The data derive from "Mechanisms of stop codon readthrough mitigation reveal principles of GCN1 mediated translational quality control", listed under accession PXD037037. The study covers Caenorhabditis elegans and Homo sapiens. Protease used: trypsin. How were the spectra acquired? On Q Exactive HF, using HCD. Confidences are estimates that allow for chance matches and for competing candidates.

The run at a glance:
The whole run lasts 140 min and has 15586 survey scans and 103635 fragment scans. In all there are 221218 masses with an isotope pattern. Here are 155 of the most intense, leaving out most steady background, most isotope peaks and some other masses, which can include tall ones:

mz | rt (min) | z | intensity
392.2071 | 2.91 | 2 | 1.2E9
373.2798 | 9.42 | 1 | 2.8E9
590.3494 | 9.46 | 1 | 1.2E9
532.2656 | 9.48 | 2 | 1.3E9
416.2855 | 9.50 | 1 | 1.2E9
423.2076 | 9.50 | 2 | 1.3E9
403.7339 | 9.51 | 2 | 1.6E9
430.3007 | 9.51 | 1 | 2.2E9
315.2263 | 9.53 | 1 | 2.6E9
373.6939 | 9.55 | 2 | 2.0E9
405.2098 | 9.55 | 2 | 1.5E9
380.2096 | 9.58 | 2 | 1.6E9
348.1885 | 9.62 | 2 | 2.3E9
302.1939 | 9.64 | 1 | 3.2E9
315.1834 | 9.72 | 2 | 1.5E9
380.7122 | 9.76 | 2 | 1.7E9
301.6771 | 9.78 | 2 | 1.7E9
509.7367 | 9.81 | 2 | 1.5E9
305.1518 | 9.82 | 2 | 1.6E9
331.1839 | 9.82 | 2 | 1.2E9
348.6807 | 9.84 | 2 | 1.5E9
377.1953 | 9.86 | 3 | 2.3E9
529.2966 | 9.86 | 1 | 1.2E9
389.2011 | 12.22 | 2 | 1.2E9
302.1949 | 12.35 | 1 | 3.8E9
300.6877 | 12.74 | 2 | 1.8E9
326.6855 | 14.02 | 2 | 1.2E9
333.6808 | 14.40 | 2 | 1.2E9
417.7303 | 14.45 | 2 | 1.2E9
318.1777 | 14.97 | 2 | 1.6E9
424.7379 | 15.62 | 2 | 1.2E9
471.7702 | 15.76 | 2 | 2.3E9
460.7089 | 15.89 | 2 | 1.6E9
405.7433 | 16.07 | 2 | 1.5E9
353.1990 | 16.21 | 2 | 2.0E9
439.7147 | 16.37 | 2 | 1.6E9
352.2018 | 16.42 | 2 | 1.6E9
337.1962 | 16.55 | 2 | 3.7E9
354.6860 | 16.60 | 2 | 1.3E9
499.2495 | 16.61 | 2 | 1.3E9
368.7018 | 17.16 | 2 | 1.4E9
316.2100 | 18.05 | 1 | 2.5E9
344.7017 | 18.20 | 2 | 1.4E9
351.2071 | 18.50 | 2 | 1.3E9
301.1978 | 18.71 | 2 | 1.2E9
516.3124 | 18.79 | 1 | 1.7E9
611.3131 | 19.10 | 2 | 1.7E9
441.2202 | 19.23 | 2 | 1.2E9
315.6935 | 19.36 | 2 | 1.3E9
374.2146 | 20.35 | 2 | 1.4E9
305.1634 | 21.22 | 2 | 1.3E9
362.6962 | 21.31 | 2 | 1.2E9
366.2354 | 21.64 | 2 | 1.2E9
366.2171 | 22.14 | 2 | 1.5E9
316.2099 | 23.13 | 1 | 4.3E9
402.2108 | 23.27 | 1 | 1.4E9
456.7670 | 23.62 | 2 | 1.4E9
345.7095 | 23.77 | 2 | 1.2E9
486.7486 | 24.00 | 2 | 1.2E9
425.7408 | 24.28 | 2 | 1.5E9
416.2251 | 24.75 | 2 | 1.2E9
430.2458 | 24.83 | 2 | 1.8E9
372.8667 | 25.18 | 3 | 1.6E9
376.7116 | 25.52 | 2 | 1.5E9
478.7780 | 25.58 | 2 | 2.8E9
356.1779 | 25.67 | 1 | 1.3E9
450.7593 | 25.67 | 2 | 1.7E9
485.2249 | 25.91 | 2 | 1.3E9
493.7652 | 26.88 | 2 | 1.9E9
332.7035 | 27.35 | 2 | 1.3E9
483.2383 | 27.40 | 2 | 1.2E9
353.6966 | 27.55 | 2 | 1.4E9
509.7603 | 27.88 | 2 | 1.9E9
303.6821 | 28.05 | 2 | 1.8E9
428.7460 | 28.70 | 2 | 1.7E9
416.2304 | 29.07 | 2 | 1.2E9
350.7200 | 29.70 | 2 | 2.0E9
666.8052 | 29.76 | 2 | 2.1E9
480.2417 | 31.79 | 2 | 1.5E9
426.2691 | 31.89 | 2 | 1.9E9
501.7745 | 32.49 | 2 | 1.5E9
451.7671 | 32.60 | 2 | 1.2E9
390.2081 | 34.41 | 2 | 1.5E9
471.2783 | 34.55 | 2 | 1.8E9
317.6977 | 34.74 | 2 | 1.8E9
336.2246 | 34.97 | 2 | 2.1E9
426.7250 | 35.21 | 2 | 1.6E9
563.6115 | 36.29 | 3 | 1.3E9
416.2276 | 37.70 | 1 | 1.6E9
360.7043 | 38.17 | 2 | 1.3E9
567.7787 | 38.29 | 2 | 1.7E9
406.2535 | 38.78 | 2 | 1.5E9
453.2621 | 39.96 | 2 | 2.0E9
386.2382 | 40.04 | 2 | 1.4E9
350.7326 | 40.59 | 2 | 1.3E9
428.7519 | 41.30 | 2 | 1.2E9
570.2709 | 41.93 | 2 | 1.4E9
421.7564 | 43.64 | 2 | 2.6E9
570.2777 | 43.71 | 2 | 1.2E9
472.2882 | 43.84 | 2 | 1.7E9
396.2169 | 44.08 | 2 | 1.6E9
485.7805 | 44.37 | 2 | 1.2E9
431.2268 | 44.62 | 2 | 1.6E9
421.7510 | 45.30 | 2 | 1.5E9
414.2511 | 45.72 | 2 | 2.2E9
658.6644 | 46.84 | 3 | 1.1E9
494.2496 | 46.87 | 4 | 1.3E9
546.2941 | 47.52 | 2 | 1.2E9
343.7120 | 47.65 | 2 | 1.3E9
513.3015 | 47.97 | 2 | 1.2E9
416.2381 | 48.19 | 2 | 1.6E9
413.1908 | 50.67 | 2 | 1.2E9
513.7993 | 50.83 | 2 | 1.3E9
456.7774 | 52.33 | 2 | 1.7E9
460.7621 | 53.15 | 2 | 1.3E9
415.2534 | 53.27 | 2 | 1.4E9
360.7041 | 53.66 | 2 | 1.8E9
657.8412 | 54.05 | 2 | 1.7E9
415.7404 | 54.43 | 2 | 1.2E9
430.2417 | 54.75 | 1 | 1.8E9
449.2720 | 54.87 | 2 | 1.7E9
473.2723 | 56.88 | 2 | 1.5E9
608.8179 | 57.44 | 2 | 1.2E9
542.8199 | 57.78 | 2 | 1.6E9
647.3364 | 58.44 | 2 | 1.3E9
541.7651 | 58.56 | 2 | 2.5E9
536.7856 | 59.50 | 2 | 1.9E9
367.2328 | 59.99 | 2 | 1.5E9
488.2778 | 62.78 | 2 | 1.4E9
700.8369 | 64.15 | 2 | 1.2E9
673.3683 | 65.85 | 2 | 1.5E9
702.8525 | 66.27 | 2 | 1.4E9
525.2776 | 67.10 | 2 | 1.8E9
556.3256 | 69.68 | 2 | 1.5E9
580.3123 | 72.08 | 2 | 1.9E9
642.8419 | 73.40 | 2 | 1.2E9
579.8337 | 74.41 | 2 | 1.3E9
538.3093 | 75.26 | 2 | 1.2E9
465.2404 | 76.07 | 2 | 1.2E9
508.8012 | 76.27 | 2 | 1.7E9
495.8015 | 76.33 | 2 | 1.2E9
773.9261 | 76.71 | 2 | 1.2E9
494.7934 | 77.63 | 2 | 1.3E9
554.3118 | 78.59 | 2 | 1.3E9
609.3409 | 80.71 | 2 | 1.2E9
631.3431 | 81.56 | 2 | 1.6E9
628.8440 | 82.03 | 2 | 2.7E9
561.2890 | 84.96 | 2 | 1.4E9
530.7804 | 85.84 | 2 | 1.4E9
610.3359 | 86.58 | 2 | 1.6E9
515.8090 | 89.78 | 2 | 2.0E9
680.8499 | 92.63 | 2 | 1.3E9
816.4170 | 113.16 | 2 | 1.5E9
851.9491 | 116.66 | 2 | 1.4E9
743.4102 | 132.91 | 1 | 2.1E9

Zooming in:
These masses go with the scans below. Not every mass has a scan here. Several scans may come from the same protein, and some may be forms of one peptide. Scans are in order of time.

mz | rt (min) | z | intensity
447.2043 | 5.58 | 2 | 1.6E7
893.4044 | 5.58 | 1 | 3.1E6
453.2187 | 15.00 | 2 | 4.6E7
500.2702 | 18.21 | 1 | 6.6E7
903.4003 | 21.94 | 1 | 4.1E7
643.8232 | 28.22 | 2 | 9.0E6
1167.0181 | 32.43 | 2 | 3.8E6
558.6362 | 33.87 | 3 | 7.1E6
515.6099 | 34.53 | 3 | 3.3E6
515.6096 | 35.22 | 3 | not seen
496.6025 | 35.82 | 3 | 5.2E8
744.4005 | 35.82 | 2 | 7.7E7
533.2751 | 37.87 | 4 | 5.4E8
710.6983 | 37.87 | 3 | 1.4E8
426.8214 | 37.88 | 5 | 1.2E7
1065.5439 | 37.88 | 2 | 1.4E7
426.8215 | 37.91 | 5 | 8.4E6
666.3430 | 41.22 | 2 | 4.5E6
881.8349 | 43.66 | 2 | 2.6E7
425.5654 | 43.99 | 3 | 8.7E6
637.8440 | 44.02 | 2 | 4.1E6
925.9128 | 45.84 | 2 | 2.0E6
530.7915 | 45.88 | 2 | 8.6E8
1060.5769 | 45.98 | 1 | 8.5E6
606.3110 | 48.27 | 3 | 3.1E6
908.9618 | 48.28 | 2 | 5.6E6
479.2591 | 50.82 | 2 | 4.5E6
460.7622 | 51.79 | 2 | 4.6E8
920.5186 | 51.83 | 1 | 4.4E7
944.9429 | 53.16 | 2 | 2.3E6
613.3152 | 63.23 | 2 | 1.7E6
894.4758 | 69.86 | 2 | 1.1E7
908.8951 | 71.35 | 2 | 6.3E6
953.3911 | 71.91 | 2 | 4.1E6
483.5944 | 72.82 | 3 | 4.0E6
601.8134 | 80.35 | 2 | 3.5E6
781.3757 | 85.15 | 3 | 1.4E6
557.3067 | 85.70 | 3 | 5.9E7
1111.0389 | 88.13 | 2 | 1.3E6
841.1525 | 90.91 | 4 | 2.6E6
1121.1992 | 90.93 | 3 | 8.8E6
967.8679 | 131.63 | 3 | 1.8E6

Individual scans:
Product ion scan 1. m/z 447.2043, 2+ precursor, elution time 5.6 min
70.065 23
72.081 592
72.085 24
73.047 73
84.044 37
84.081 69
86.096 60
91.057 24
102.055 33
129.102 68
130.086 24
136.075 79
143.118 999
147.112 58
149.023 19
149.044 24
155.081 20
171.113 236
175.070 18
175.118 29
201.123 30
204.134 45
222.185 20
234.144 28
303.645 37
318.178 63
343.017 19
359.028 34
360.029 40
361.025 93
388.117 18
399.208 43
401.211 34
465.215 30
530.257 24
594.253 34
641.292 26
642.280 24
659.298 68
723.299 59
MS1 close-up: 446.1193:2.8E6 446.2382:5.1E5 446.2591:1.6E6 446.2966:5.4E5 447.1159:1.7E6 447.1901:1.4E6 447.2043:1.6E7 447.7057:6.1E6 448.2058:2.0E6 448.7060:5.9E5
Interpreted peaks: y1 +K (147.112), y2 +G (204.134), y3 +N (318.178), y4 +M[+15.9949] (465.215), y5 +E (594.253), y6 +E (723.299), b2 +AV (171.113), y1-H2O (129.102), y1-NH3 (130.086), y4-CH4SO (401.211), y5-CH4SO (530.257), y6-CH4SO (659.298), a2 (143.118), imm V (72.081), imm E-H2O (84.044), imm K-NH3 (84.081), imm E (102.055)
Match: AVEEM[+15.9949]NGK (99%)
Source protein: Polyadenylate-binding protein 4 (PABPC4, Q13310, Homo sapiens)

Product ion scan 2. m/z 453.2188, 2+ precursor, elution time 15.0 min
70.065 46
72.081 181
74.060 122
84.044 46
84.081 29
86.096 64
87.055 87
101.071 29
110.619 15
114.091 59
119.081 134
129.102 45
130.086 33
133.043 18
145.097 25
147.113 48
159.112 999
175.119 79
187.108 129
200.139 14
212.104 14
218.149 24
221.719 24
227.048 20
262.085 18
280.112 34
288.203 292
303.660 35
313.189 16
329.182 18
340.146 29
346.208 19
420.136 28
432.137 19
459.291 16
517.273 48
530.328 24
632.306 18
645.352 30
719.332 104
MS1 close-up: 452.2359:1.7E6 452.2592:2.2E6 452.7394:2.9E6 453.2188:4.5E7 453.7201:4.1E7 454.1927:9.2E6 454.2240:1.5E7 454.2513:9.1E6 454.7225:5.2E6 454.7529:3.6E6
Interpreted peaks: y1 +R (175.119), y2 +I (288.203), y4 +ND (517.273), y5 +D (632.306), y6 +S (719.332), b2 +SV (187.108), a2 (159.112), internal SDND (432.137), imm V (72.081), imm L/I (86.096), imm N (87.055)
Match: SVSDNDIR (75%)
Source protein: Transitional endoplasmic reticulum ATPase (VCP, P55072, Homo sapiens), if the peptide is right
Apparently also in the isolation window: TC[+57.0215]DALQAK (2+), giving y1 (147.113), y2 (218.149), b2 (262.085), y3 (346.208), y4 (459.291), y5 (530.328), y6 (645.352)

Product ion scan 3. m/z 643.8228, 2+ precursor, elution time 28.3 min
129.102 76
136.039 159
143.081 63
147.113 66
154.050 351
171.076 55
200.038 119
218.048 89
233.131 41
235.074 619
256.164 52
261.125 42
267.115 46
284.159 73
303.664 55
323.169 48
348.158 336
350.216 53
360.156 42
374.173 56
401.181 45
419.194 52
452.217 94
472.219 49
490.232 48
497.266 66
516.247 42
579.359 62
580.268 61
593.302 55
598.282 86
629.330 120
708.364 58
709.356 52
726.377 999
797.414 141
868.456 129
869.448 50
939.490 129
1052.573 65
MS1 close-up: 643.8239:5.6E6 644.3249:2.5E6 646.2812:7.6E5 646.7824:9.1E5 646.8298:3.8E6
Interpreted peaks: y1 +K (147.113), y5 (629.330), y6 +P (726.377), y7 +A (797.414), y8 +A (868.456), y9 +A (939.490), y10 +L (1052.573), b2 +SM[+15.9949] (235.074), b3 +L (348.158), b4 +A (419.194), b5 +A (490.232), y1-H2O (129.102), y6-H2O (708.364), y6-NH3 (709.356), b2-CH4SO (171.076), b3-CH4SO (284.159), b4-H2O (401.181), b5-H2O (472.219), internal AA (143.081), internal M[+15.9949]L-CO (233.131), internal LAA (256.164), internal M[+15.9949]L (261.125), internal PPQ (323.169), internal PPQE (452.217), internal PPQEQ (580.268)
Match: SM[+15.9949]LAAAPPQEQK (99%)
Source protein: Polyadenylate-binding protein 4 (PABPC4, Q13310, Homo sapiens)

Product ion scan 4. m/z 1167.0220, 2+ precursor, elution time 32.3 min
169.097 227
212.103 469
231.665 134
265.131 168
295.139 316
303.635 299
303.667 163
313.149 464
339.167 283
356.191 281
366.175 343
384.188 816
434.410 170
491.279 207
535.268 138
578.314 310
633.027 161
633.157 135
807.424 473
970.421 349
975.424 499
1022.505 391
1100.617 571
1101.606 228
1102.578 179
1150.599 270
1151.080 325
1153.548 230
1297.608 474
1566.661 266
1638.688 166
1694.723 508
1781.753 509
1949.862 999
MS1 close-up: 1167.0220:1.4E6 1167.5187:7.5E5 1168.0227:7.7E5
Interpreted peaks: y5 (491.279), y6 +S (578.314), y8 +TQ (807.424), y10 +SQ (1022.505), y11 +M (1153.548), y13 +GS (1297.608), y16 +N[-17.0265]GD (1566.661), y18 +GA (1694.723), y19 +S (1781.753), y21 +PA (1949.862), y21^2 (975.424), b2 +AP (169.097), b4 +NT (384.188), b3-H2O (265.131), b4-H2O (366.175), a4 (356.191), internal PN (212.103), internal PNT-H2O (295.139), internal PNT (313.149)
Match: APNTPASGAN[-17.0265]GDGSMSQTQSGSTVK (40%)
Source protein: Protease 1 (P15636, Achromobacter lyticus), a common contaminant, if the peptide is right

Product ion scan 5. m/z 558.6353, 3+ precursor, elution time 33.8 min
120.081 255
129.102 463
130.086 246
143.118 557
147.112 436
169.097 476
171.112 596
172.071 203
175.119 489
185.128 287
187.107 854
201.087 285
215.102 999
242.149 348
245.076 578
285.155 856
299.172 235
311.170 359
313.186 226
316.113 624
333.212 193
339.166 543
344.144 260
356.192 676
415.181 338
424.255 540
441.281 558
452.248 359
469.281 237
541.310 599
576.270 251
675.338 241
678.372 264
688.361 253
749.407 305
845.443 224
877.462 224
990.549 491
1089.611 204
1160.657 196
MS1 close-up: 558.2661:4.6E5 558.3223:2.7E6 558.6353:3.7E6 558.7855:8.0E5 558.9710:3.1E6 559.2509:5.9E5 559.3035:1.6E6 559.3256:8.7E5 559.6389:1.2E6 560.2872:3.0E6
Interpreted peaks: y1 +K (147.112), y2 +K[+58.0055] (333.212), y4 +HA (541.310), y5 +H (678.372), y6 +A (749.407), y7 +Q (877.462), y8 +L (990.549), y9 +V (1089.611), y10 +A (1160.657), b2 +VD (215.102), b3 +E (344.144), b4 +A (415.181), y1-H2O (129.102), y1-NH3 (130.086), a2 (187.107), internal AVA (242.149), internal LQA (313.186), internal DEA (316.113)
Match: VDEAVAVLQAHHAK[+58.0055]K (75%)
Source protein: Polyadenylate-binding protein 4 (PABPC4, Q13310, Homo sapiens), if the peptide is right

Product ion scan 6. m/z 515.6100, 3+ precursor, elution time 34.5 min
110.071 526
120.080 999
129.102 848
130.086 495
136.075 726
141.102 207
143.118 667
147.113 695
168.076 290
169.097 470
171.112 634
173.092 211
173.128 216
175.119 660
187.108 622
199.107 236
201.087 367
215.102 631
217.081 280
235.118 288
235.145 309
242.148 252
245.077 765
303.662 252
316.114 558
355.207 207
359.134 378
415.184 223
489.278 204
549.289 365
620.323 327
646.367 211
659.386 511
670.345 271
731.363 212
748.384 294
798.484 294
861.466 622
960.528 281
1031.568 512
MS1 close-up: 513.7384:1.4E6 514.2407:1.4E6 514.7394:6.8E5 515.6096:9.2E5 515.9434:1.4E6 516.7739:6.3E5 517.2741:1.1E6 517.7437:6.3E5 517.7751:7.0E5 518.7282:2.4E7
Interpreted peaks: y1 +K (147.113), y3 +HA (355.207), y4 +H[+57.0215] (549.289), y5 +A (620.323), y6 +Q (748.384), y7 +L (861.466), y8 +V (960.528), y9 +A (1031.568), b2 +VD (215.102), b4 +EA (415.184), y1-H2O (129.102), y1-NH3 (130.086), y6-NH3 (731.363), a2 (187.108), internal AVA (242.148), internal DEA (316.114), imm H (110.071)
Match: VDEAVAVLQAH[+57.0215]HAK (70%)
Source protein: Polyadenylate-binding protein 4 (PABPC4, Q13310, Homo sapiens), if the peptide is right

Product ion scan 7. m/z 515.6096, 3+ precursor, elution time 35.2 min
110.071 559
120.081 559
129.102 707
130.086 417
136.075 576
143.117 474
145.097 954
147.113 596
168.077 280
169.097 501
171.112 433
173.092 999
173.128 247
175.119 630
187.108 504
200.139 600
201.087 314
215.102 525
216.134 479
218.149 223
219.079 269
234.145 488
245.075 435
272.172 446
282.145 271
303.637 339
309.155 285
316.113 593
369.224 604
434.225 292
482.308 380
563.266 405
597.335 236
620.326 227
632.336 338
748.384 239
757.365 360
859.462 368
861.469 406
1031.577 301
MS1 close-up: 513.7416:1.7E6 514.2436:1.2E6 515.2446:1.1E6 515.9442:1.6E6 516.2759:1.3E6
Interpreted peaks: y1 +K (147.113), y2 +A (218.149), y5 +AHH[+57.0215] (620.326), y6 +Q (748.384), y7 +L (861.469), y9 +AV (1031.577), b2 +VD (215.102), y1-H2O (129.102), y1-NH3 (130.086), y2-H2O (200.139), a2 (187.108), internal DEA (316.113), imm H (110.071)
Match: VDEAVAVLQAHH[+57.0215]AK (35%) or VDEAVAVLQAH[+57.0215]HAK (35%)
The peaks do not settle the modification site.
Source protein: Polyadenylate-binding protein 4 (PABPC4, Q13310, Homo sapiens), if the peptide is right

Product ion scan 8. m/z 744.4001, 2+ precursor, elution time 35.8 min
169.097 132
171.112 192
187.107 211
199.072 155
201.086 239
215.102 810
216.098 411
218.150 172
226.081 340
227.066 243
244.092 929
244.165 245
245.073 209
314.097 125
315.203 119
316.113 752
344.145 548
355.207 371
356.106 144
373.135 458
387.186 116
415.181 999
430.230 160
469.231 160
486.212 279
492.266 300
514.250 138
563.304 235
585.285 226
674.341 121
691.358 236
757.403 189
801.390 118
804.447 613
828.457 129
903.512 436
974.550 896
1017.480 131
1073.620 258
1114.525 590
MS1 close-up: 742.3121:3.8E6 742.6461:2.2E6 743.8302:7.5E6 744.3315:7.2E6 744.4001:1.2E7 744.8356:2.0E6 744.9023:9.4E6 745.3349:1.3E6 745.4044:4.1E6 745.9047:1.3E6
Interpreted peaks: y2 +AK (218.150), y3 +H (355.207), y4 +H (492.266), y5 +A (563.304), y6 +Q (691.358), y7 +L (804.447), y8 +V (903.512), y9 +A (974.550), y10 +V (1073.620), b2 +VD (215.102), b3 +E (344.145), b4 +A (415.181), b5 +V (514.250), b6 +A (585.285), y6-NH3 (674.341), a2 (187.107), a4 (387.186), internal AV (171.112), internal EA (201.086), internal DEA (316.113)
Match: VDEAVAVLQAHHAK (99%)
Source protein: Polyadenylate-binding protein 4 (PABPC4, Q13310, Homo sapiens)

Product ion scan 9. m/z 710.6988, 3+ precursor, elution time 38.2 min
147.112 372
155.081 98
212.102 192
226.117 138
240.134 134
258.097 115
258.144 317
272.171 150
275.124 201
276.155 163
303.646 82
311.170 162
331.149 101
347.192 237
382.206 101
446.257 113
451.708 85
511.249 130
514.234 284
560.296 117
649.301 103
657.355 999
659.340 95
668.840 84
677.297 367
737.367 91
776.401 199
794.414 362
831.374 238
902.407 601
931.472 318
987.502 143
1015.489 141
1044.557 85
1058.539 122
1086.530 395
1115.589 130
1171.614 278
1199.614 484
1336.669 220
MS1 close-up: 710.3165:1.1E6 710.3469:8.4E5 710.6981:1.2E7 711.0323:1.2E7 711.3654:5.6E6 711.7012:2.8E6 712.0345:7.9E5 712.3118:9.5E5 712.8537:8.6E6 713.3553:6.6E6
Interpreted peaks: y1 +K (147.112), y2 +E (276.155), y3 +A (347.192), y4 +V (446.257), y5 +N (560.296), y6 +P (657.355), y7 +H (794.414), y8 +H (931.472), y9 +I (1044.557), y10 +A (1115.589), y18^2 (987.502), b4 (514.234), b5 +Y (677.297), b7 +PG (831.374), b8 +A (902.407), b8^2 (451.708), b9 +I (1015.489), b10 +A (1086.530), b11 +I (1199.614), b12 +H (1336.669), b12^2 (668.840), b13^2 +H (737.367), y2-H2O (258.144), y7-H2O (776.401), a5 (649.301), a10 (1058.539), a11 (1171.614), internal PG (155.081), internal PN (212.102), internal PGA (226.117), internal HH (275.124), internal PNV (311.170), internal PNVA (382.206), internal PNVAE (511.249)
Match: RDQNYPGAIAIHHPNVAEK (99%)
Source protein: Protease 1 (P15636, Achromobacter lyticus), a common contaminant

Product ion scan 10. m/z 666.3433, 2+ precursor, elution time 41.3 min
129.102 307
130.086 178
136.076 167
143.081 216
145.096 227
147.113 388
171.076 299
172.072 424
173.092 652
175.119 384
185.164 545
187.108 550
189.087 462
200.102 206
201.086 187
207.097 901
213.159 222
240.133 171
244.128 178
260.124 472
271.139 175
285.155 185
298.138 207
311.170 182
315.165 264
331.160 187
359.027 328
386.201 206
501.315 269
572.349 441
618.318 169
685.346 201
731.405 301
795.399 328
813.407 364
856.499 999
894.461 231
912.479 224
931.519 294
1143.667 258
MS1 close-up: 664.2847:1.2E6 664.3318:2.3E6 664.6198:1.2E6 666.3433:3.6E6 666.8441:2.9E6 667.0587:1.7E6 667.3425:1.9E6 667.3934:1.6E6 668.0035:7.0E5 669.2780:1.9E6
Interpreted peaks: y2 +TS (207.097), b2 +EA (201.086), b6 (685.346), b8 +GA (813.407), b9 +V (912.479), y2-H2O (189.087), y3-H2O (260.124), y4-H2O (331.160), b8-H2O (795.399), b9-H2O (894.461), a2 (173.092), a3 (244.128), internal AAQ (271.139), internal AAAT (315.165), internal AQK[+58.0055] (386.201)
Match: EAAQK[+58.0055]VGAVAAATS (35%)
Source protein: Polyadenylate-binding protein 4 (PABPC4, Q13310, Homo sapiens), if the peptide is right

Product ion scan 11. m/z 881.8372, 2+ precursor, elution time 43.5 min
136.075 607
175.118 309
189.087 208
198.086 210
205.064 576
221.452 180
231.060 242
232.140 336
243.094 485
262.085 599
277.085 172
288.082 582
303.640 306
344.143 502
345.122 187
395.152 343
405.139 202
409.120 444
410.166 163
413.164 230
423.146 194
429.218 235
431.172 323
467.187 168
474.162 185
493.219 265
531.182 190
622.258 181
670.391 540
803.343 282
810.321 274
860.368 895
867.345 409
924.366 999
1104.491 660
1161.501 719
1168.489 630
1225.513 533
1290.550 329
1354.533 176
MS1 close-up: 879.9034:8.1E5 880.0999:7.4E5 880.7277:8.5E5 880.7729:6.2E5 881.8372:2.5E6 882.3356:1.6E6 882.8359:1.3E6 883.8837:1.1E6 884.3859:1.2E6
Interpreted peaks: y1 +R (175.118), y2 +G (232.140), y4 +NM[+15.9949] (493.219), y5 +E (622.258), y7 +GM (810.321), y8 +G (867.345), y9 +G (924.366), y11 +PF (1168.489), y12 +G (1225.513), y13 +E (1354.533), b4 (409.120), y4-CH4SO (429.218), y8-CH4SO (803.343), y9-CH4SO (860.368), y11-CH4SO (1104.491), y12-CH4SO (1161.501), y13-CH4SO (1290.550)
Match: MGGM[+31.9898]EGPFGGGMENM[+15.9949]GR (65%) or M[+31.9898]GGMEGPFGGGMENM[+15.9949]GR (20%)
The peaks do not settle the modification site.
Source protein: Heterogeneous nuclear ribonucleoprotein M (HNRNPM, P52272, Homo sapiens)

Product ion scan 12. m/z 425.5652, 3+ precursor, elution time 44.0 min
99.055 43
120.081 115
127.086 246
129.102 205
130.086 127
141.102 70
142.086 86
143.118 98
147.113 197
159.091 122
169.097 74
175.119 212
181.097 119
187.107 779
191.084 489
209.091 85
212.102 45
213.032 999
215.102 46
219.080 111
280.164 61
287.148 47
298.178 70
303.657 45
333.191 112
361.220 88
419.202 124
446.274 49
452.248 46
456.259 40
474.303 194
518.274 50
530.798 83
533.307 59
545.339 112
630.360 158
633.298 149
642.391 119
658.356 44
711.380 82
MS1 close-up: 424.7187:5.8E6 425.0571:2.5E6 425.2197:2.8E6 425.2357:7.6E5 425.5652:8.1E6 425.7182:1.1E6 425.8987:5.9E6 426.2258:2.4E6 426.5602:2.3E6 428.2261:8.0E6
Interpreted peaks: y1 +R (175.119), y2 +K[+58.0055] (361.220), y3 +L (474.303), y4 +A (545.339), y5 +P (642.391), y8^2 +FRD (530.798), b2 +DV (215.102), b4 +FR (518.274), b5 +D (633.298), a2 (187.107), internal FRD (419.202), imm F (120.081)
Match: DVFRDPALK[+58.0055]R (75%)
Source protein: Large ribosomal subunit protein eL27 (RPL27, P61353, Homo sapiens), if the peptide is right

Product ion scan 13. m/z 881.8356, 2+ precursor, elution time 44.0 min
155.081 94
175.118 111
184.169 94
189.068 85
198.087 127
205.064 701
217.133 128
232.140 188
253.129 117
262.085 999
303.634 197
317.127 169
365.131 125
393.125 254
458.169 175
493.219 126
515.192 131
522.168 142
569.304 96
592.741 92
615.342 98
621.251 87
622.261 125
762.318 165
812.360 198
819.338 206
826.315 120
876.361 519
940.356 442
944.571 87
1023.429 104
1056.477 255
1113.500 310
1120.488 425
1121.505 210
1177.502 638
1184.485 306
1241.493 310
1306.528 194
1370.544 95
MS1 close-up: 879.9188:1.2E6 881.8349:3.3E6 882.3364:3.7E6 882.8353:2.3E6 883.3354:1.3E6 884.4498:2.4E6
Interpreted peaks: y1 +R (175.118), y2 +G (232.140), y7 (826.315), y9 +GG (940.356), y11 +PF (1184.485), y11^2 (592.741), y12 +G (1241.493), y12^2 (621.251), y13 +E (1370.544), b2 +M[+15.9949]G (205.064), b3 +G (262.085), b4 +M (393.125), b5 +E (522.168), b3-CH4SO (198.087), b5-CH4SO (458.169), b6-CH4SO (515.192), a4 (365.131), internal GP (155.081), internal GM (189.068)
Match: M[+15.9949]GGMEGPFGGGM[+31.9898]ENMGR (55%) or M[+15.9949]GGMEGPFGGGMENM[+31.9898]GR (30%)
The peaks do not settle the modification site.
Source protein: Heterogeneous nuclear ribonucleoprotein M (HNRNPM, P52272, Homo sapiens)

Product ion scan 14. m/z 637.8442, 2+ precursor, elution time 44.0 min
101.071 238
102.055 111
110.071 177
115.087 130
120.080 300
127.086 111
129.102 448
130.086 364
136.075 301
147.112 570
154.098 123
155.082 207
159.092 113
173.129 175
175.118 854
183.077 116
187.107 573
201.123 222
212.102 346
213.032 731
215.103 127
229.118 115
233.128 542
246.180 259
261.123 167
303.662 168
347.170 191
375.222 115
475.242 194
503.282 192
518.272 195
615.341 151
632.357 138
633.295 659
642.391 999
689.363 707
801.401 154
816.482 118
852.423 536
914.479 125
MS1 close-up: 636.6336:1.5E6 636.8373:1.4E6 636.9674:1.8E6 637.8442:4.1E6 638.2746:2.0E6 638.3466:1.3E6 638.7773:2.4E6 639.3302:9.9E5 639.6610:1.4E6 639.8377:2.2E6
Interpreted peaks: y1 +R (175.118), y5 (642.391), b2 +DV (215.103), b4 +FR (518.272), b5 +D (633.295), b7 +PA (801.401), b8 +L (914.479), a2 (187.107), imm F (120.080)
Match: DVFRDPALK[+58.0055]R (75%)
Source protein: Large ribosomal subunit protein eL27 (RPL27, P61353, Homo sapiens), if the peptide is right

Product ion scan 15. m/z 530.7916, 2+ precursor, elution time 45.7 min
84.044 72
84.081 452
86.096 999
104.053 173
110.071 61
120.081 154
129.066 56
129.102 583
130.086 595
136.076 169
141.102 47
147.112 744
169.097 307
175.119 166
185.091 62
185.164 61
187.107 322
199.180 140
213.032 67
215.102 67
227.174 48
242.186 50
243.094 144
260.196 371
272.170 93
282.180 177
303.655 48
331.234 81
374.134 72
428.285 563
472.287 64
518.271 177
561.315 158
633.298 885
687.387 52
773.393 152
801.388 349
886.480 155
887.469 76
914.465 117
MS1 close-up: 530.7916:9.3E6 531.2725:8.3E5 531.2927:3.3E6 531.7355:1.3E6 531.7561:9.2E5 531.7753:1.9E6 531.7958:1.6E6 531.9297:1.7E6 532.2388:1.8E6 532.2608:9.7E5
Interpreted peaks: y1 +K (147.112), y2 +L (260.196), y3 +A (331.234), y4 +P (428.285), b2 +DV (215.102), b4 +FR (518.271), b5 +D (633.298), b7 +PA (801.388), b8 +L (914.465), y1-H2O (129.102), y1-NH3 (130.086), y2-H2O (242.186), a2 (187.107), a7 (773.393), a8 (886.480), internal PA-CO (141.102), internal PA (169.097), internal PAL (282.180), imm K-NH3 (84.081), imm L/I (86.096), imm F (120.081)
Match: DVFRDPALK (99%)
Source protein: Large ribosomal subunit protein eL27 (RPL27, P61353, Homo sapiens)

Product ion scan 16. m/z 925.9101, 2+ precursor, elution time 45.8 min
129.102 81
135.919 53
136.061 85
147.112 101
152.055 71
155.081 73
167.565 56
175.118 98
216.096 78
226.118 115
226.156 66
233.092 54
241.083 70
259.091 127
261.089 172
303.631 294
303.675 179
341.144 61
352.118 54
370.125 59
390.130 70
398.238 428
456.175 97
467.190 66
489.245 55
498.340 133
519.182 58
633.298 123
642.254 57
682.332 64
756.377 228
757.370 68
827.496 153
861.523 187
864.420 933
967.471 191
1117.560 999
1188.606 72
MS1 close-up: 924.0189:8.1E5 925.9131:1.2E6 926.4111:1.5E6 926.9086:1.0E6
Interpreted peaks: y1 +K (147.112), y4 +PGP (398.238), y10 (864.420), y13 +PGV (1117.560), y14 +A (1188.606), b2 +ME (261.089), b3 +E (390.130), b4 +E (519.182), y1-H2O (129.102), y2-H2O (226.156), a2 (233.092), internal PG (155.081), internal SGA (216.096), internal GAP (226.118), internal EE-H2O (241.083), internal EE (259.091), internal PSGN[-17.0265]GA (467.190)
Match: MEEESGAPGVPSGN[-17.0265]GAPGPK (35%)
Source protein: Heterogeneous nuclear ribonucleoprotein M (HNRNPM, P52272, Homo sapiens), if the peptide is right

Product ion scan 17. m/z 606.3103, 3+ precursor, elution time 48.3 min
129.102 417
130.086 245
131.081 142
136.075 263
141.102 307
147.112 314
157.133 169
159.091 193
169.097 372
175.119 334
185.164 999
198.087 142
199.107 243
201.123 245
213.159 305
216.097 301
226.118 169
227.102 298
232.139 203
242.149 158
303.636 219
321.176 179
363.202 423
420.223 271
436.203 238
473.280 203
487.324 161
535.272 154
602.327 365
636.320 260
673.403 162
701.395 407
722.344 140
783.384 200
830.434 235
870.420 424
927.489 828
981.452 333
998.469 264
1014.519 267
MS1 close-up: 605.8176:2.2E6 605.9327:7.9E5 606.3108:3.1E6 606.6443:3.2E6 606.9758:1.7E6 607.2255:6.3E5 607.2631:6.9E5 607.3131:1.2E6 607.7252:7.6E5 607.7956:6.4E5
Interpreted peaks: y1 +R (175.119), y2 +G (232.139), y4 +QL (473.280), y5 +E (602.327), y6 +V (701.395), y7 +E (830.434), y8 +P (927.489), y9 +S (1014.519), b2 +PA (169.097), b4 +PP (363.202), a2 (141.102), internal PPPQ (420.223)
Match: PAPPPQSQSPEVEQLGR (99%)
Source protein: Nuclear pore complex protein Nup98-Nup96 (NUP98, P52948, Homo sapiens)

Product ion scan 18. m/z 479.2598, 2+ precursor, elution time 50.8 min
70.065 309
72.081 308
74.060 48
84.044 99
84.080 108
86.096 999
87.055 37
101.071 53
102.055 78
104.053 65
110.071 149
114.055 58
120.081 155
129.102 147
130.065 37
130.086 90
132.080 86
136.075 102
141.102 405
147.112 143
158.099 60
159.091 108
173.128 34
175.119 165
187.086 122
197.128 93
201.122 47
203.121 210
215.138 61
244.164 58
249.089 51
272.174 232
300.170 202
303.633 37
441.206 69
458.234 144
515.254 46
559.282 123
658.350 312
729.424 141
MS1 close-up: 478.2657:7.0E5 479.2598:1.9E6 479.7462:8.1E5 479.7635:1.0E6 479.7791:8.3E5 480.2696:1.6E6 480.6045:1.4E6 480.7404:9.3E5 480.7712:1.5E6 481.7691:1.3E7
Interpreted peaks: y1 +R (175.119), y4 +PGE (458.234), y5 +T (559.282), y6 +V (658.350), b2 +LW (300.170), y4-NH3 (441.206), a2 (272.174), internal VT-CO (173.128), internal VT (201.122), imm P (70.065), imm V (72.081), imm T (74.060), imm E-H2O (84.044), imm L/I (86.096), imm E (102.055), imm W (159.091)
Match: LWVTPGER (98%)
Source protein: Uncharacterized protein KIAA2013 (KIAA2013, Q8IYS2, Homo sapiens)

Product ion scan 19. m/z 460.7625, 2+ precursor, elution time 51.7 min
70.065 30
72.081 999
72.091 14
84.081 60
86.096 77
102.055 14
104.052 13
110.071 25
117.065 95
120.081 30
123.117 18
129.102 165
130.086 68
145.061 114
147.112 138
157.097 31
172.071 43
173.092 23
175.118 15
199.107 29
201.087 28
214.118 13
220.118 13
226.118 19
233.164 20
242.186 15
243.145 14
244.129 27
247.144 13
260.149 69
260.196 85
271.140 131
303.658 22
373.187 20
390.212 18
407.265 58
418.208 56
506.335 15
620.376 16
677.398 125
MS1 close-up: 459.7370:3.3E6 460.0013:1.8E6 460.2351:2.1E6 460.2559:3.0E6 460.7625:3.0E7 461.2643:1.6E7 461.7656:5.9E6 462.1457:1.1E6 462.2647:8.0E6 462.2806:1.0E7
Interpreted peaks: y1 +K (147.112), y2 +I (260.196), y3 +F (407.265), y4 +V (506.335), y5 +N (620.376), y6 +G (677.398), b2 +SG (145.061), b3 +V (244.129), y1-H2O (129.102), y1-NH3 (130.086), y2-H2O (242.186), b3-H2O (226.118), a2 (117.065), internal GV (157.097), internal GN (172.071), internal NV (214.118), internal VF (247.144), internal VGN (271.140), internal GNVF (418.208), imm V (72.081), imm K-NH3 (84.081), imm L/I (86.096), imm F (120.081)
Match: SGVGNVFIK (99%)
Source protein: Polyadenylate-binding protein 4 (PABPC4, Q13310, Homo sapiens) (or a close relative)

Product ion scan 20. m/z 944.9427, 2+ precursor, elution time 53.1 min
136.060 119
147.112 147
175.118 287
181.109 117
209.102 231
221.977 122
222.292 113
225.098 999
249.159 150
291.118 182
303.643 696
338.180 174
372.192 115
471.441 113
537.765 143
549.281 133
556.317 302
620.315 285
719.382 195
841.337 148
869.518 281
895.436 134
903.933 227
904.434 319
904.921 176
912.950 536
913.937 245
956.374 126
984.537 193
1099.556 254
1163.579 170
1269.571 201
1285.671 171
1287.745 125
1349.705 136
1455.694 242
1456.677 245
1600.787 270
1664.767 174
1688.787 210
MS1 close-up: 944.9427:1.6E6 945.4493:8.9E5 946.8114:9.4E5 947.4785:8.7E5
Interpreted peaks: y1 +R (175.118), y4 +LNM[+15.9949] (549.281), y5 +A (620.315), y6 +V (719.382), y10 (1163.579), y15 (1664.767), b2 +HS (225.098), b8 (841.337), b9 +D (956.374), b12 +TIV (1269.571), y5-CH4SO (556.317), y8-CH4SO (869.518), y12-CH4SO (1285.671), y15-CH4SO (1600.787)
Match: HSNSNSVDDTIVALNM[+15.9949]R (99%)
Source protein: Nuclear pore complex protein Nup98-Nup96 (NUP98, P52948, Homo sapiens)

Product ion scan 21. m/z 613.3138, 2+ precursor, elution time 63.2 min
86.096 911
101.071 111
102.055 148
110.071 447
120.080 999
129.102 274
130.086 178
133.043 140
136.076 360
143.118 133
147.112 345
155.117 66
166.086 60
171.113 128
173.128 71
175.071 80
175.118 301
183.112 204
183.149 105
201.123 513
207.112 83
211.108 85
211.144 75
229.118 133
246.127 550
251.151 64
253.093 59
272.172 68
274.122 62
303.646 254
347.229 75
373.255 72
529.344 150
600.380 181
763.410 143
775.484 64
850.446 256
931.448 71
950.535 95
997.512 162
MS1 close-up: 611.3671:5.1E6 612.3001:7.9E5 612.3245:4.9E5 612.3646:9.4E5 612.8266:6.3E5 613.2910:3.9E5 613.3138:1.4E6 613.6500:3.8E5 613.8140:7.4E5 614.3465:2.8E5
Interpreted peaks: y1 +R (175.118), y3 +VV (373.255), y5 +GV (529.344), y6 +A (600.380), y7 +M[+31.9898] (763.410), y8 +S (850.446), y9 +F (997.512), b2 +EV (229.118), b2-H2O (211.108), a1 (102.055), a2 (201.123), imm F (120.080)
Match: EVFSM[+31.9898]AGVVVR (90%)
Source protein: Heterogeneous nuclear ribonucleoprotein M (HNRNPM, P52272, Homo sapiens)

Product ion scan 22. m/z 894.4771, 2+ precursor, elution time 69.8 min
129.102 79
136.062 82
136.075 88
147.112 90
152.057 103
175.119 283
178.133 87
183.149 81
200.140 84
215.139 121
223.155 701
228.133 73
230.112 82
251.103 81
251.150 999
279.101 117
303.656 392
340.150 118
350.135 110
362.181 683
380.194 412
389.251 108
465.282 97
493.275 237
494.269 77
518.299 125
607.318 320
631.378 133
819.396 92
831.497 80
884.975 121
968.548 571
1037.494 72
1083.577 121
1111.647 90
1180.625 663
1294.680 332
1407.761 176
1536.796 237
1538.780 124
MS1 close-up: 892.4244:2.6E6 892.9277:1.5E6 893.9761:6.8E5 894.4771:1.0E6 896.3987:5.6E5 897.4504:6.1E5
Interpreted peaks: y1 +R (175.119), y3 +TL (389.251), y4 +E (518.299), y5 +I (631.378), y7 +SI (831.497), y8 +H (968.548), y9 +D (1083.577), y10 +P (1180.625), y11 +N (1294.680), y12 +I (1407.761), y13 +E (1536.796), b2 +HL (251.150), b3 +E (380.194), b4 +I (493.275), b5 +N (607.318), b7 +PD (819.396), b3-H2O (362.181), a2 (223.155), a4 (465.282), precursor-H2O^2 (884.975), internal IN-CO (200.140), internal TL (215.139), internal IN (228.133)
Match: HLEINPDHSIIETLR selected as M+1 (90%)
Source protein: Heat shock protein HSP 90-alpha (HSP90AA1, P07900, Homo sapiens)

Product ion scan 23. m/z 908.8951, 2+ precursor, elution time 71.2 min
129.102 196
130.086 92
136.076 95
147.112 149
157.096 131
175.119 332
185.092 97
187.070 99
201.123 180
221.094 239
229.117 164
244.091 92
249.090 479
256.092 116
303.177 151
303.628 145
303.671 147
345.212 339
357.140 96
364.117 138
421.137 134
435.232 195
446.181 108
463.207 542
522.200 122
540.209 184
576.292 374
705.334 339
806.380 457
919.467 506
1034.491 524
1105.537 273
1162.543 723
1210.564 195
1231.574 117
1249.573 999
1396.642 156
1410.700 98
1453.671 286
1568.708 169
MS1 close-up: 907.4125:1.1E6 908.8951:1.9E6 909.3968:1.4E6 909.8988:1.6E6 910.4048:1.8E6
Interpreted peaks: y1 +R (175.119), y2 +Q (303.177), y3 +C[+57.0215] (463.207), y4 +I (576.292), y5 +E (705.334), y6 +T (806.380), y7 +L (919.467), y8 +D (1034.491), y9 +A (1105.537), y10 +G (1162.543), y11 +S (1249.573), y12 +F (1396.642), y13 +G (1453.671), y14 +N[+0.9840] (1568.708), b2 +M[+15.9949]T (249.090), b3 +N[+0.9840] (364.117), b4 +G (421.137), y3-NH3 (446.181), y11-H2O (1231.574), b2-CH4SO (185.092), b4-CH4SO (357.140), a2 (221.094), internal AD (187.070), internal DL-CO (201.123), internal DL (229.117), internal GAD (244.091)
Match: M[+15.9949]TN[+0.9840]GFSGADLTEIC[+57.0215]QR (99%)
Source protein: Transitional endoplasmic reticulum ATPase (VCP, P55072, Homo sapiens)

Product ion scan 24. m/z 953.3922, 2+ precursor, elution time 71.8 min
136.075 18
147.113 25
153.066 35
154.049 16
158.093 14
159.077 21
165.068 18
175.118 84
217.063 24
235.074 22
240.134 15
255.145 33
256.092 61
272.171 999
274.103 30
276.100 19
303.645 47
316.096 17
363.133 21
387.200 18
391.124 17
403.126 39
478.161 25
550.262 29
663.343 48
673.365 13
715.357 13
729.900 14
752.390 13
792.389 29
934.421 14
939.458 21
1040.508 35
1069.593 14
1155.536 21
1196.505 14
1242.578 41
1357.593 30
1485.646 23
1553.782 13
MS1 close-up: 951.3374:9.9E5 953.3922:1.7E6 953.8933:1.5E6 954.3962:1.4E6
Interpreted peaks: y1 +R (175.118), y2 +P (272.171), y3 +D (387.200), y4 +Y (550.262), y5 +I (663.343), y6 +E (792.389), y7 +F (939.458), y8 +T (1040.508), y9 +D (1155.536), y10 +S (1242.578), y11 +D (1357.593), y12 +Q (1485.646), b3 +DAS (274.103), y1-NH3 (158.093), y2-NH3 (255.145), b3-H2O (256.092), b4-H2O (403.126), a2 (159.077), internal SM[+15.9949]-H2O (217.063), internal SM[+15.9949] (235.074), internal M[+15.9949]Q (276.100), internal SM[+15.9949]Q (363.133), internal SM[+15.9949]QD (478.161), imm Y (136.075)
Match: DASM[+15.9949]QDSDTFEIYDPR (99%)
Source protein: Spliceosome-associated protein CWC27 homolog (CWC27, Q6UX04, Homo sapiens)

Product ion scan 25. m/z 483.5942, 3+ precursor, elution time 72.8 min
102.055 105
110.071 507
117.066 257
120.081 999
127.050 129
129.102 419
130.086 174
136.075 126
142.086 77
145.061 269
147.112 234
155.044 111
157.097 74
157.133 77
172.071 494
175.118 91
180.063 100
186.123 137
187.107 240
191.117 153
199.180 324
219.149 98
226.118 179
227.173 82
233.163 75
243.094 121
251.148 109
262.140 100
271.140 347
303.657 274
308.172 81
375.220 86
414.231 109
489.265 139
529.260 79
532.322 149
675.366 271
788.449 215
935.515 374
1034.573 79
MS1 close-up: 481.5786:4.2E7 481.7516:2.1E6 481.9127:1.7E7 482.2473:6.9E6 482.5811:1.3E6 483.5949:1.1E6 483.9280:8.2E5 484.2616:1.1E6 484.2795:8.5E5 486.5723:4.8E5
Against scan 19, the neutral mass is about 528.25 Da heavier. Shared peaks include that scan's b2 and y1. Moved by the same mass: scan 19's y2 to 788.449 (y6 here), y3 to 935.515 (y7 here), y4 to 1034.573 (y8 here).
Interpreted peaks: y1 +K (147.112), y2 +D (262.140), y3 +L (375.220), y4 +N (489.265), y5 +K[+58.0055] (675.366), y6 +I (788.449), y7 +F (935.515), y8 +V (1034.573), b2 +SG (145.061), y1-H2O (129.102), y1-NH3 (130.086), b2-H2O (127.050), b3-H2O (226.118), b10-NH3^2 (529.260), a2 (117.066), internal GV (157.097), internal GN (172.071), internal VGN (271.140), internal IK[+58.0055]N (414.231), imm F (120.081)
Match: SGVGNVFIK[+58.0055]NLDK (75%)
Source protein: Polyadenylate-binding protein 4 (PABPC4, Q13310, Homo sapiens), if the peptide is right

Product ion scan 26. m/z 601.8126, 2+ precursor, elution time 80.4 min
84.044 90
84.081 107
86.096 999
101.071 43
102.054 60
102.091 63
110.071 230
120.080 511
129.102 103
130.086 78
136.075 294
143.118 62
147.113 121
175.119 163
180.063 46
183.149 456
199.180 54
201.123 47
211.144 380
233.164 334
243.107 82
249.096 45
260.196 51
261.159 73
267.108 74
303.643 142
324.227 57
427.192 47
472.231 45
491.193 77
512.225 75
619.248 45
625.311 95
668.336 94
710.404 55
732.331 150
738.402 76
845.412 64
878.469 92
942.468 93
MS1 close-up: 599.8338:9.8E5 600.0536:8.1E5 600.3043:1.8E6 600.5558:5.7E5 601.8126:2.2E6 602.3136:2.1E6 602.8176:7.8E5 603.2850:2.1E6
Interpreted peaks: y2 +HS (243.107), y4 +TM[+15.9949] (491.193), y5 +Q (619.248), y6 +I (732.331), y7 +L (845.412), y8 +P (942.468), b2 +LF (261.159), y4-CH4SO (427.192), y6-CH4SO (668.336), y8-CH4SO (878.469), a2 (233.164), internal PL-CO (183.149), internal PL (211.144), internal PLI (324.227), imm Q-NH3 (84.044), imm L/I (86.096), imm Q (101.071), imm H (110.071), imm F (120.080)
Match: LFPLIQTM[+15.9949]HS (85%)
Source protein: Polyadenylate-binding protein 4 (PABPC4, Q13310, Homo sapiens)

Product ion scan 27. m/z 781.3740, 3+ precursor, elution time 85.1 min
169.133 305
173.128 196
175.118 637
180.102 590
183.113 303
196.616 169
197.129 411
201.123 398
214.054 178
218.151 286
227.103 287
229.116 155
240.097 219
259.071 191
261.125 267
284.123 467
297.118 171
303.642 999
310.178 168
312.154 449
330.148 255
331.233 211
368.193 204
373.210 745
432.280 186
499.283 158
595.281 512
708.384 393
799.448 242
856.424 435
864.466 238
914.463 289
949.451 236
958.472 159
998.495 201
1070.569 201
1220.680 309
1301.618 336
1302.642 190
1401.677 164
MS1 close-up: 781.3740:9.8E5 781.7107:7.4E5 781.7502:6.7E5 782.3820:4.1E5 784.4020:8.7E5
Interpreted peaks: y2 +AK (218.151), y3 +L (331.233), y4 +T (432.280), y7 +HMV (799.448), y8 +D (914.463), y10 +GV (1070.569), y12 +AC[+57.0215] (1301.618), y16^2 (856.424), y18^2 +GE (949.451), b2 +VT (201.123), b2-H2O (183.113), b3-H2O (330.148), a2 (173.128), internal PGE (284.123), internal PVD (312.154)
Match: VTM[+15.9949]PGEPVDVAC[+57.0215]GVDHMVTLAK (90%)
Source protein: RCC1-like G exchanging factor-like protein (RCC1L, Q96I51, Homo sapiens)

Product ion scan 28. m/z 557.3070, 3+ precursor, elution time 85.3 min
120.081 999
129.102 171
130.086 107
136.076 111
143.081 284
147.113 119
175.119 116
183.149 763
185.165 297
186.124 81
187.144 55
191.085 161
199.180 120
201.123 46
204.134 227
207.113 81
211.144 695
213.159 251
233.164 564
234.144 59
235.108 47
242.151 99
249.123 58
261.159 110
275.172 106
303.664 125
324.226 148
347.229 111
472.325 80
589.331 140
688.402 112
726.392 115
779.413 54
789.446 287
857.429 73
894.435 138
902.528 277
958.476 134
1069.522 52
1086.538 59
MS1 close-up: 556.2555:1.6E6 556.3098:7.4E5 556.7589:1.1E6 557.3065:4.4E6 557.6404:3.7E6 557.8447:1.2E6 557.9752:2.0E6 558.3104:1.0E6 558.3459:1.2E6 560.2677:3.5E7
Against scan 26, this peptide measures about 467.29 Da heavier. The peaks in common include that scan's b2. Moved by the same mass: scan 26's y4 to 958.476 (y9 here), y5 to 1086.538 (y10 here).
Interpreted peaks: y1 +K (147.113), y2 +G (204.134), y3 +A (275.172), y6 +SNL (589.331), y7 +H (726.392), y8 +M (857.429), y9 +T (958.476), y10 +Q (1086.538), b2 +LF (261.159), y1-H2O (129.102), y1-NH3 (130.086), y2-H2O (186.124), a2 (233.164), internal LAG (242.151), internal PLI (324.226), imm F (120.081)
Match: LFPLIQTMHSNLAGK (99%)
Source protein: Polyadenylate-binding protein 4 (PABPC4, Q13310, Homo sapiens)
Apparently also in the isolation window: VLITTDILAR (2+), giving y1 (175.119), b2 (213.159), y4 (472.325), y6 (688.402), y7 (789.446), y8 (902.528)

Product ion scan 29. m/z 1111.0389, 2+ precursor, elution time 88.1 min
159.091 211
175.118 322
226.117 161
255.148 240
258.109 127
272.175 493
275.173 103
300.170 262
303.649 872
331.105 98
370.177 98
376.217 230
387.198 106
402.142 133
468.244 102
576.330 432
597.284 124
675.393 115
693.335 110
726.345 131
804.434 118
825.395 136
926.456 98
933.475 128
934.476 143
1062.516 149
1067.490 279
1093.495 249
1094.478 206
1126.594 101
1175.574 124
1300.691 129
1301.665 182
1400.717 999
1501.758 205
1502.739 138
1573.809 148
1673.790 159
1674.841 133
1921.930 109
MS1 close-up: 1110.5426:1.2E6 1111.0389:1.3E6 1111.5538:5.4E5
Interpreted peaks: y2 +QK (275.173), y3 +T (376.217), y5 +SL (576.330), y6 +V (675.393), y7 +E (804.434), y8 +E (933.475), y9 +E (1062.516), y12 +PQI (1400.717), y13 +T (1501.758), b2 +WL (300.170), b3 +S (387.198), a2 (272.175), internal PQ (226.117), internal PQIEE (597.284), imm W (159.091), y8 13C (934.476)
Match: WLSC[+57.0215]TATPQIEEEVSLTQK selected as M+1 (80%)
Source protein: Nuclear pore complex protein Nup98-Nup96 (NUP98, P52948, Homo sapiens), if the peptide is right

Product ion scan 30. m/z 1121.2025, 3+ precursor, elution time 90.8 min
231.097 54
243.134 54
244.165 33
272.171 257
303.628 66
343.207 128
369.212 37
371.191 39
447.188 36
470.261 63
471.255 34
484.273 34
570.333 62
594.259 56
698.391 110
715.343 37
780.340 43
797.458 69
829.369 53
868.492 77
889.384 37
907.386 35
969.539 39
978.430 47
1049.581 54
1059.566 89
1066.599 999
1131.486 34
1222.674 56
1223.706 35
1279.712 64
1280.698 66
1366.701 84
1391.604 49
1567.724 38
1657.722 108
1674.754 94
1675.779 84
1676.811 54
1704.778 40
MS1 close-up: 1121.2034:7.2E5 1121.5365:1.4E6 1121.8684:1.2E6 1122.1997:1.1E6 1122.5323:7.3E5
Interpreted peaks: y2 +PR (272.171), y3 +A (343.207), y5 +NL (570.333), y6 +Q (698.391), y7 +V (797.458), y8 +A (868.492), y9 +T (969.539), y10 +P (1066.599), y12 +GV (1222.674), y13 +G (1279.712), b4 (447.188), b5 +F (594.259), b10 (907.386), b11 +A (978.430), y10-NH3 (1049.581), b10-H2O (889.384), internal VPTA (369.212)
Match: LAM[+15.9949]DFGGAGAAQQGLTDSC[+57.0215]QSGGVPTAVQNLAPR (90%)
Source protein: Polyadenylate-binding protein 4 (PABPC4, Q13310, Homo sapiens)

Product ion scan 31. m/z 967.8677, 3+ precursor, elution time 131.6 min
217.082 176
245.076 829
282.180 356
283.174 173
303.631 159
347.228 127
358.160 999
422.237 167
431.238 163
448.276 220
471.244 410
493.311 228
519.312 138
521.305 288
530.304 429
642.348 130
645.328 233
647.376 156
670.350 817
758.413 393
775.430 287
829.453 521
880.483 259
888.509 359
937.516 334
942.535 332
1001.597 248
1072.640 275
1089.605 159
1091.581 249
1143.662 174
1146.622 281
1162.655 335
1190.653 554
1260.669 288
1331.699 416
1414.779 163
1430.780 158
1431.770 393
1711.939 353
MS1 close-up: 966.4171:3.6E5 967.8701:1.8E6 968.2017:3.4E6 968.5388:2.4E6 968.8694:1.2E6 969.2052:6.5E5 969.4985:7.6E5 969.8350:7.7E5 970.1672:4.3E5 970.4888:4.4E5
Interpreted peaks: y4 (431.238), y5 +V (530.304), y6 +D (645.328), y7 +L (758.413), y8 +A (829.453), y9 +L (942.535), y10 +F (1089.605), y11 +G (1146.622), y12 +N (1260.669), y13 +A (1331.699), y14 +V (1430.780), y17 +PAL (1711.939), b6 (670.350), b8 +PL (880.483), b9 +G (937.516), b11 +PG (1091.581), b12 +V (1190.653), a12 (1162.655), internal PAL (282.180), internal PLGPG (422.237), internal PLGPGV (521.305)
Match: ERGEVVPLGPGVPALVANGFLALDVAANR (99%)
Source protein: Uncharacterized protein KIAA2013 (KIAA2013, Q8IYS2, Homo sapiens)

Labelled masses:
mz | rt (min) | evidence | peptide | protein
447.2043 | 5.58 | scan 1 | AVEEM[+15.9949]NGK | PABPC4
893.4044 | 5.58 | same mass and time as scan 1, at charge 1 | AVEEM[+15.9949]NGK | PABPC4
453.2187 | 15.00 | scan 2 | SVSDNDIR (uncertain) | VCP, if the peptide is right
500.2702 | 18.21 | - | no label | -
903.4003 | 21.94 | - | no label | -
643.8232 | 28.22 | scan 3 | SM[+15.9949]LAAAPPQEQK | PABPC4
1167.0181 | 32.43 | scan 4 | APNTPASGAN[-17.0265]GDGSMSQTQSGSTVK (only a guess) | Protease 1 (P15636) of Achromobacter lyticus, a contaminant, if the peptide is right
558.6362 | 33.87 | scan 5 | VDEAVAVLQAHHAK[+58.0055]K (uncertain) | PABPC4, if the peptide is right
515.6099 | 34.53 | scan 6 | VDEAVAVLQAH[+57.0215]HAK (uncertain) | PABPC4, if the peptide is right
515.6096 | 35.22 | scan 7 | VDEAVAVLQAHH[+57.0215]AK (only a guess) | PABPC4, if the peptide is right
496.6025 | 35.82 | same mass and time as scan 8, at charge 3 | VDEAVAVLQAHHAK | PABPC4
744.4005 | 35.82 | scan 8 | VDEAVAVLQAHHAK | PABPC4
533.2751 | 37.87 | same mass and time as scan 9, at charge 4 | RDQNYPGAIAIHHPNVAEK | Protease 1 (P15636) of Achromobacter lyticus, a contaminant
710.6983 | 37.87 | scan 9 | RDQNYPGAIAIHHPNVAEK | Protease 1 (P15636) of Achromobacter lyticus, a contaminant
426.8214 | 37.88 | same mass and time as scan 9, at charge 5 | RDQNYPGAIAIHHPNVAEK | Protease 1 (P15636) of Achromobacter lyticus, a contaminant
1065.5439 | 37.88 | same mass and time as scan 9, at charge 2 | RDQNYPGAIAIHHPNVAEK | Protease 1 (P15636) of Achromobacter lyticus, a contaminant
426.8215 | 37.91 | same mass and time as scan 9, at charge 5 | RDQNYPGAIAIHHPNVAEK | Protease 1 (P15636) of Achromobacter lyticus, a contaminant
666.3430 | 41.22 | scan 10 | EAAQK[+58.0055]VGAVAAATS (only a guess) | PABPC4, if the peptide is right
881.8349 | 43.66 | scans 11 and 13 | MGGM[+31.9898]EGPFGGGMENM[+15.9949]GR (site uncertain) | HNRNPM
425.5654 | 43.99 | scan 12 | DVFRDPALK[+58.0055]R (uncertain) | RPL27, if the peptide is right
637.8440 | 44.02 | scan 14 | DVFRDPALK[+58.0055]R (uncertain) | RPL27, if the peptide is right
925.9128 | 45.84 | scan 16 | MEEESGAPGVPSGN[-17.0265]GAPGPK (only a guess) | HNRNPM, if the peptide is right
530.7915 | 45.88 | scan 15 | DVFRDPALK | RPL27
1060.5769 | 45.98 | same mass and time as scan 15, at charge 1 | DVFRDPALK | RPL27
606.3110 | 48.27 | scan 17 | PAPPPQSQSPEVEQLGR | NUP98
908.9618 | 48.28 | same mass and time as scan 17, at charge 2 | PAPPPQSQSPEVEQLGR | NUP98
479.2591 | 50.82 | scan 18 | LWVTPGER | KIAA2013
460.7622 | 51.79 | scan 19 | SGVGNVFIK | PABPC4 (or a close relative)
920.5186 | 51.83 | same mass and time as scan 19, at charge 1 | SGVGNVFIK | PABPC4 (or a close relative)
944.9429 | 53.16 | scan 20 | HSNSNSVDDTIVALNM[+15.9949]R | NUP98
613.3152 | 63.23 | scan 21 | EVFSM[+31.9898]AGVVVR | HNRNPM
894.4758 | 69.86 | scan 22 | HLEINPDHSIIETLR selected as M+1 | HSP90AA1
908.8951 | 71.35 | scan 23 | M[+15.9949]TN[+0.9840]GFSGADLTEIC[+57.0215]QR | VCP
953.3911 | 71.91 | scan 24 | DASM[+15.9949]QDSDTFEIYDPR | CWC27
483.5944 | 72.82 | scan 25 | SGVGNVFIK[+58.0055]NLDK (uncertain) | PABPC4, if the peptide is right
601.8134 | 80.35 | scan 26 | LFPLIQTM[+15.9949]HS | PABPC4
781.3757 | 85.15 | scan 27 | VTM[+15.9949]PGEPVDVAC[+57.0215]GVDHMVTLAK | RCC1L
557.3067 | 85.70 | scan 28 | LFPLIQTMHSNLAGK | PABPC4
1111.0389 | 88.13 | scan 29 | WLSC[+57.0215]TATPQIEEEVSLTQK selected as M+1 (uncertain) | NUP98, if the peptide is right
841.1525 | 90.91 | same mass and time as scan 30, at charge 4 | LAM[+15.9949]DFGGAGAAQQGLTDSC[+57.0215]QSGGVPTAVQNLAPR | PABPC4
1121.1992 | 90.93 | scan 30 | LAM[+15.9949]DFGGAGAAQQGLTDSC[+57.0215]QSGGVPTAVQNLAPR | PABPC4
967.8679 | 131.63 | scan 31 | ERGEVVPLGPGVPALVANGFLALDVAANR | KIAA2013

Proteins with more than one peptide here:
- Scans 1, 3, 8, 19, 26, 28 and 30: 7 peptides of Polyadenylate-binding protein 4 (PABPC4, Q13310, Homo sapiens). These scans cover residues 96-104, 247-254, 476-509, 557-568, 575-589 and 616-629 of its 644 residues. 1 of the peptides could also come from a close relative. Scans 5, 6, 7, 10 and 25 may belong here too.
- Scans 11, 13 and 21: 2 peptides of Heterogeneous nuclear ribonucleoprotein M (HNRNPM, P52272, Homo sapiens). These scans cover residues 222-232 and 346-362 of its 730 residues. Scan 16 may belong here too.
- Scans 17 and 20: 2 peptides of Nuclear pore complex protein Nup98-Nup96 (NUP98, P52948, Homo sapiens). These scans cover residues 678-694 and 926-942 of its 1817 residues. Scan 29 may belong here too.
- Scans 18 and 31: 2 peptides of Uncharacterized protein KIAA2013 (KIAA2013, Q8IYS2, Homo sapiens). These scans cover residues 78-114 of its 634 residues.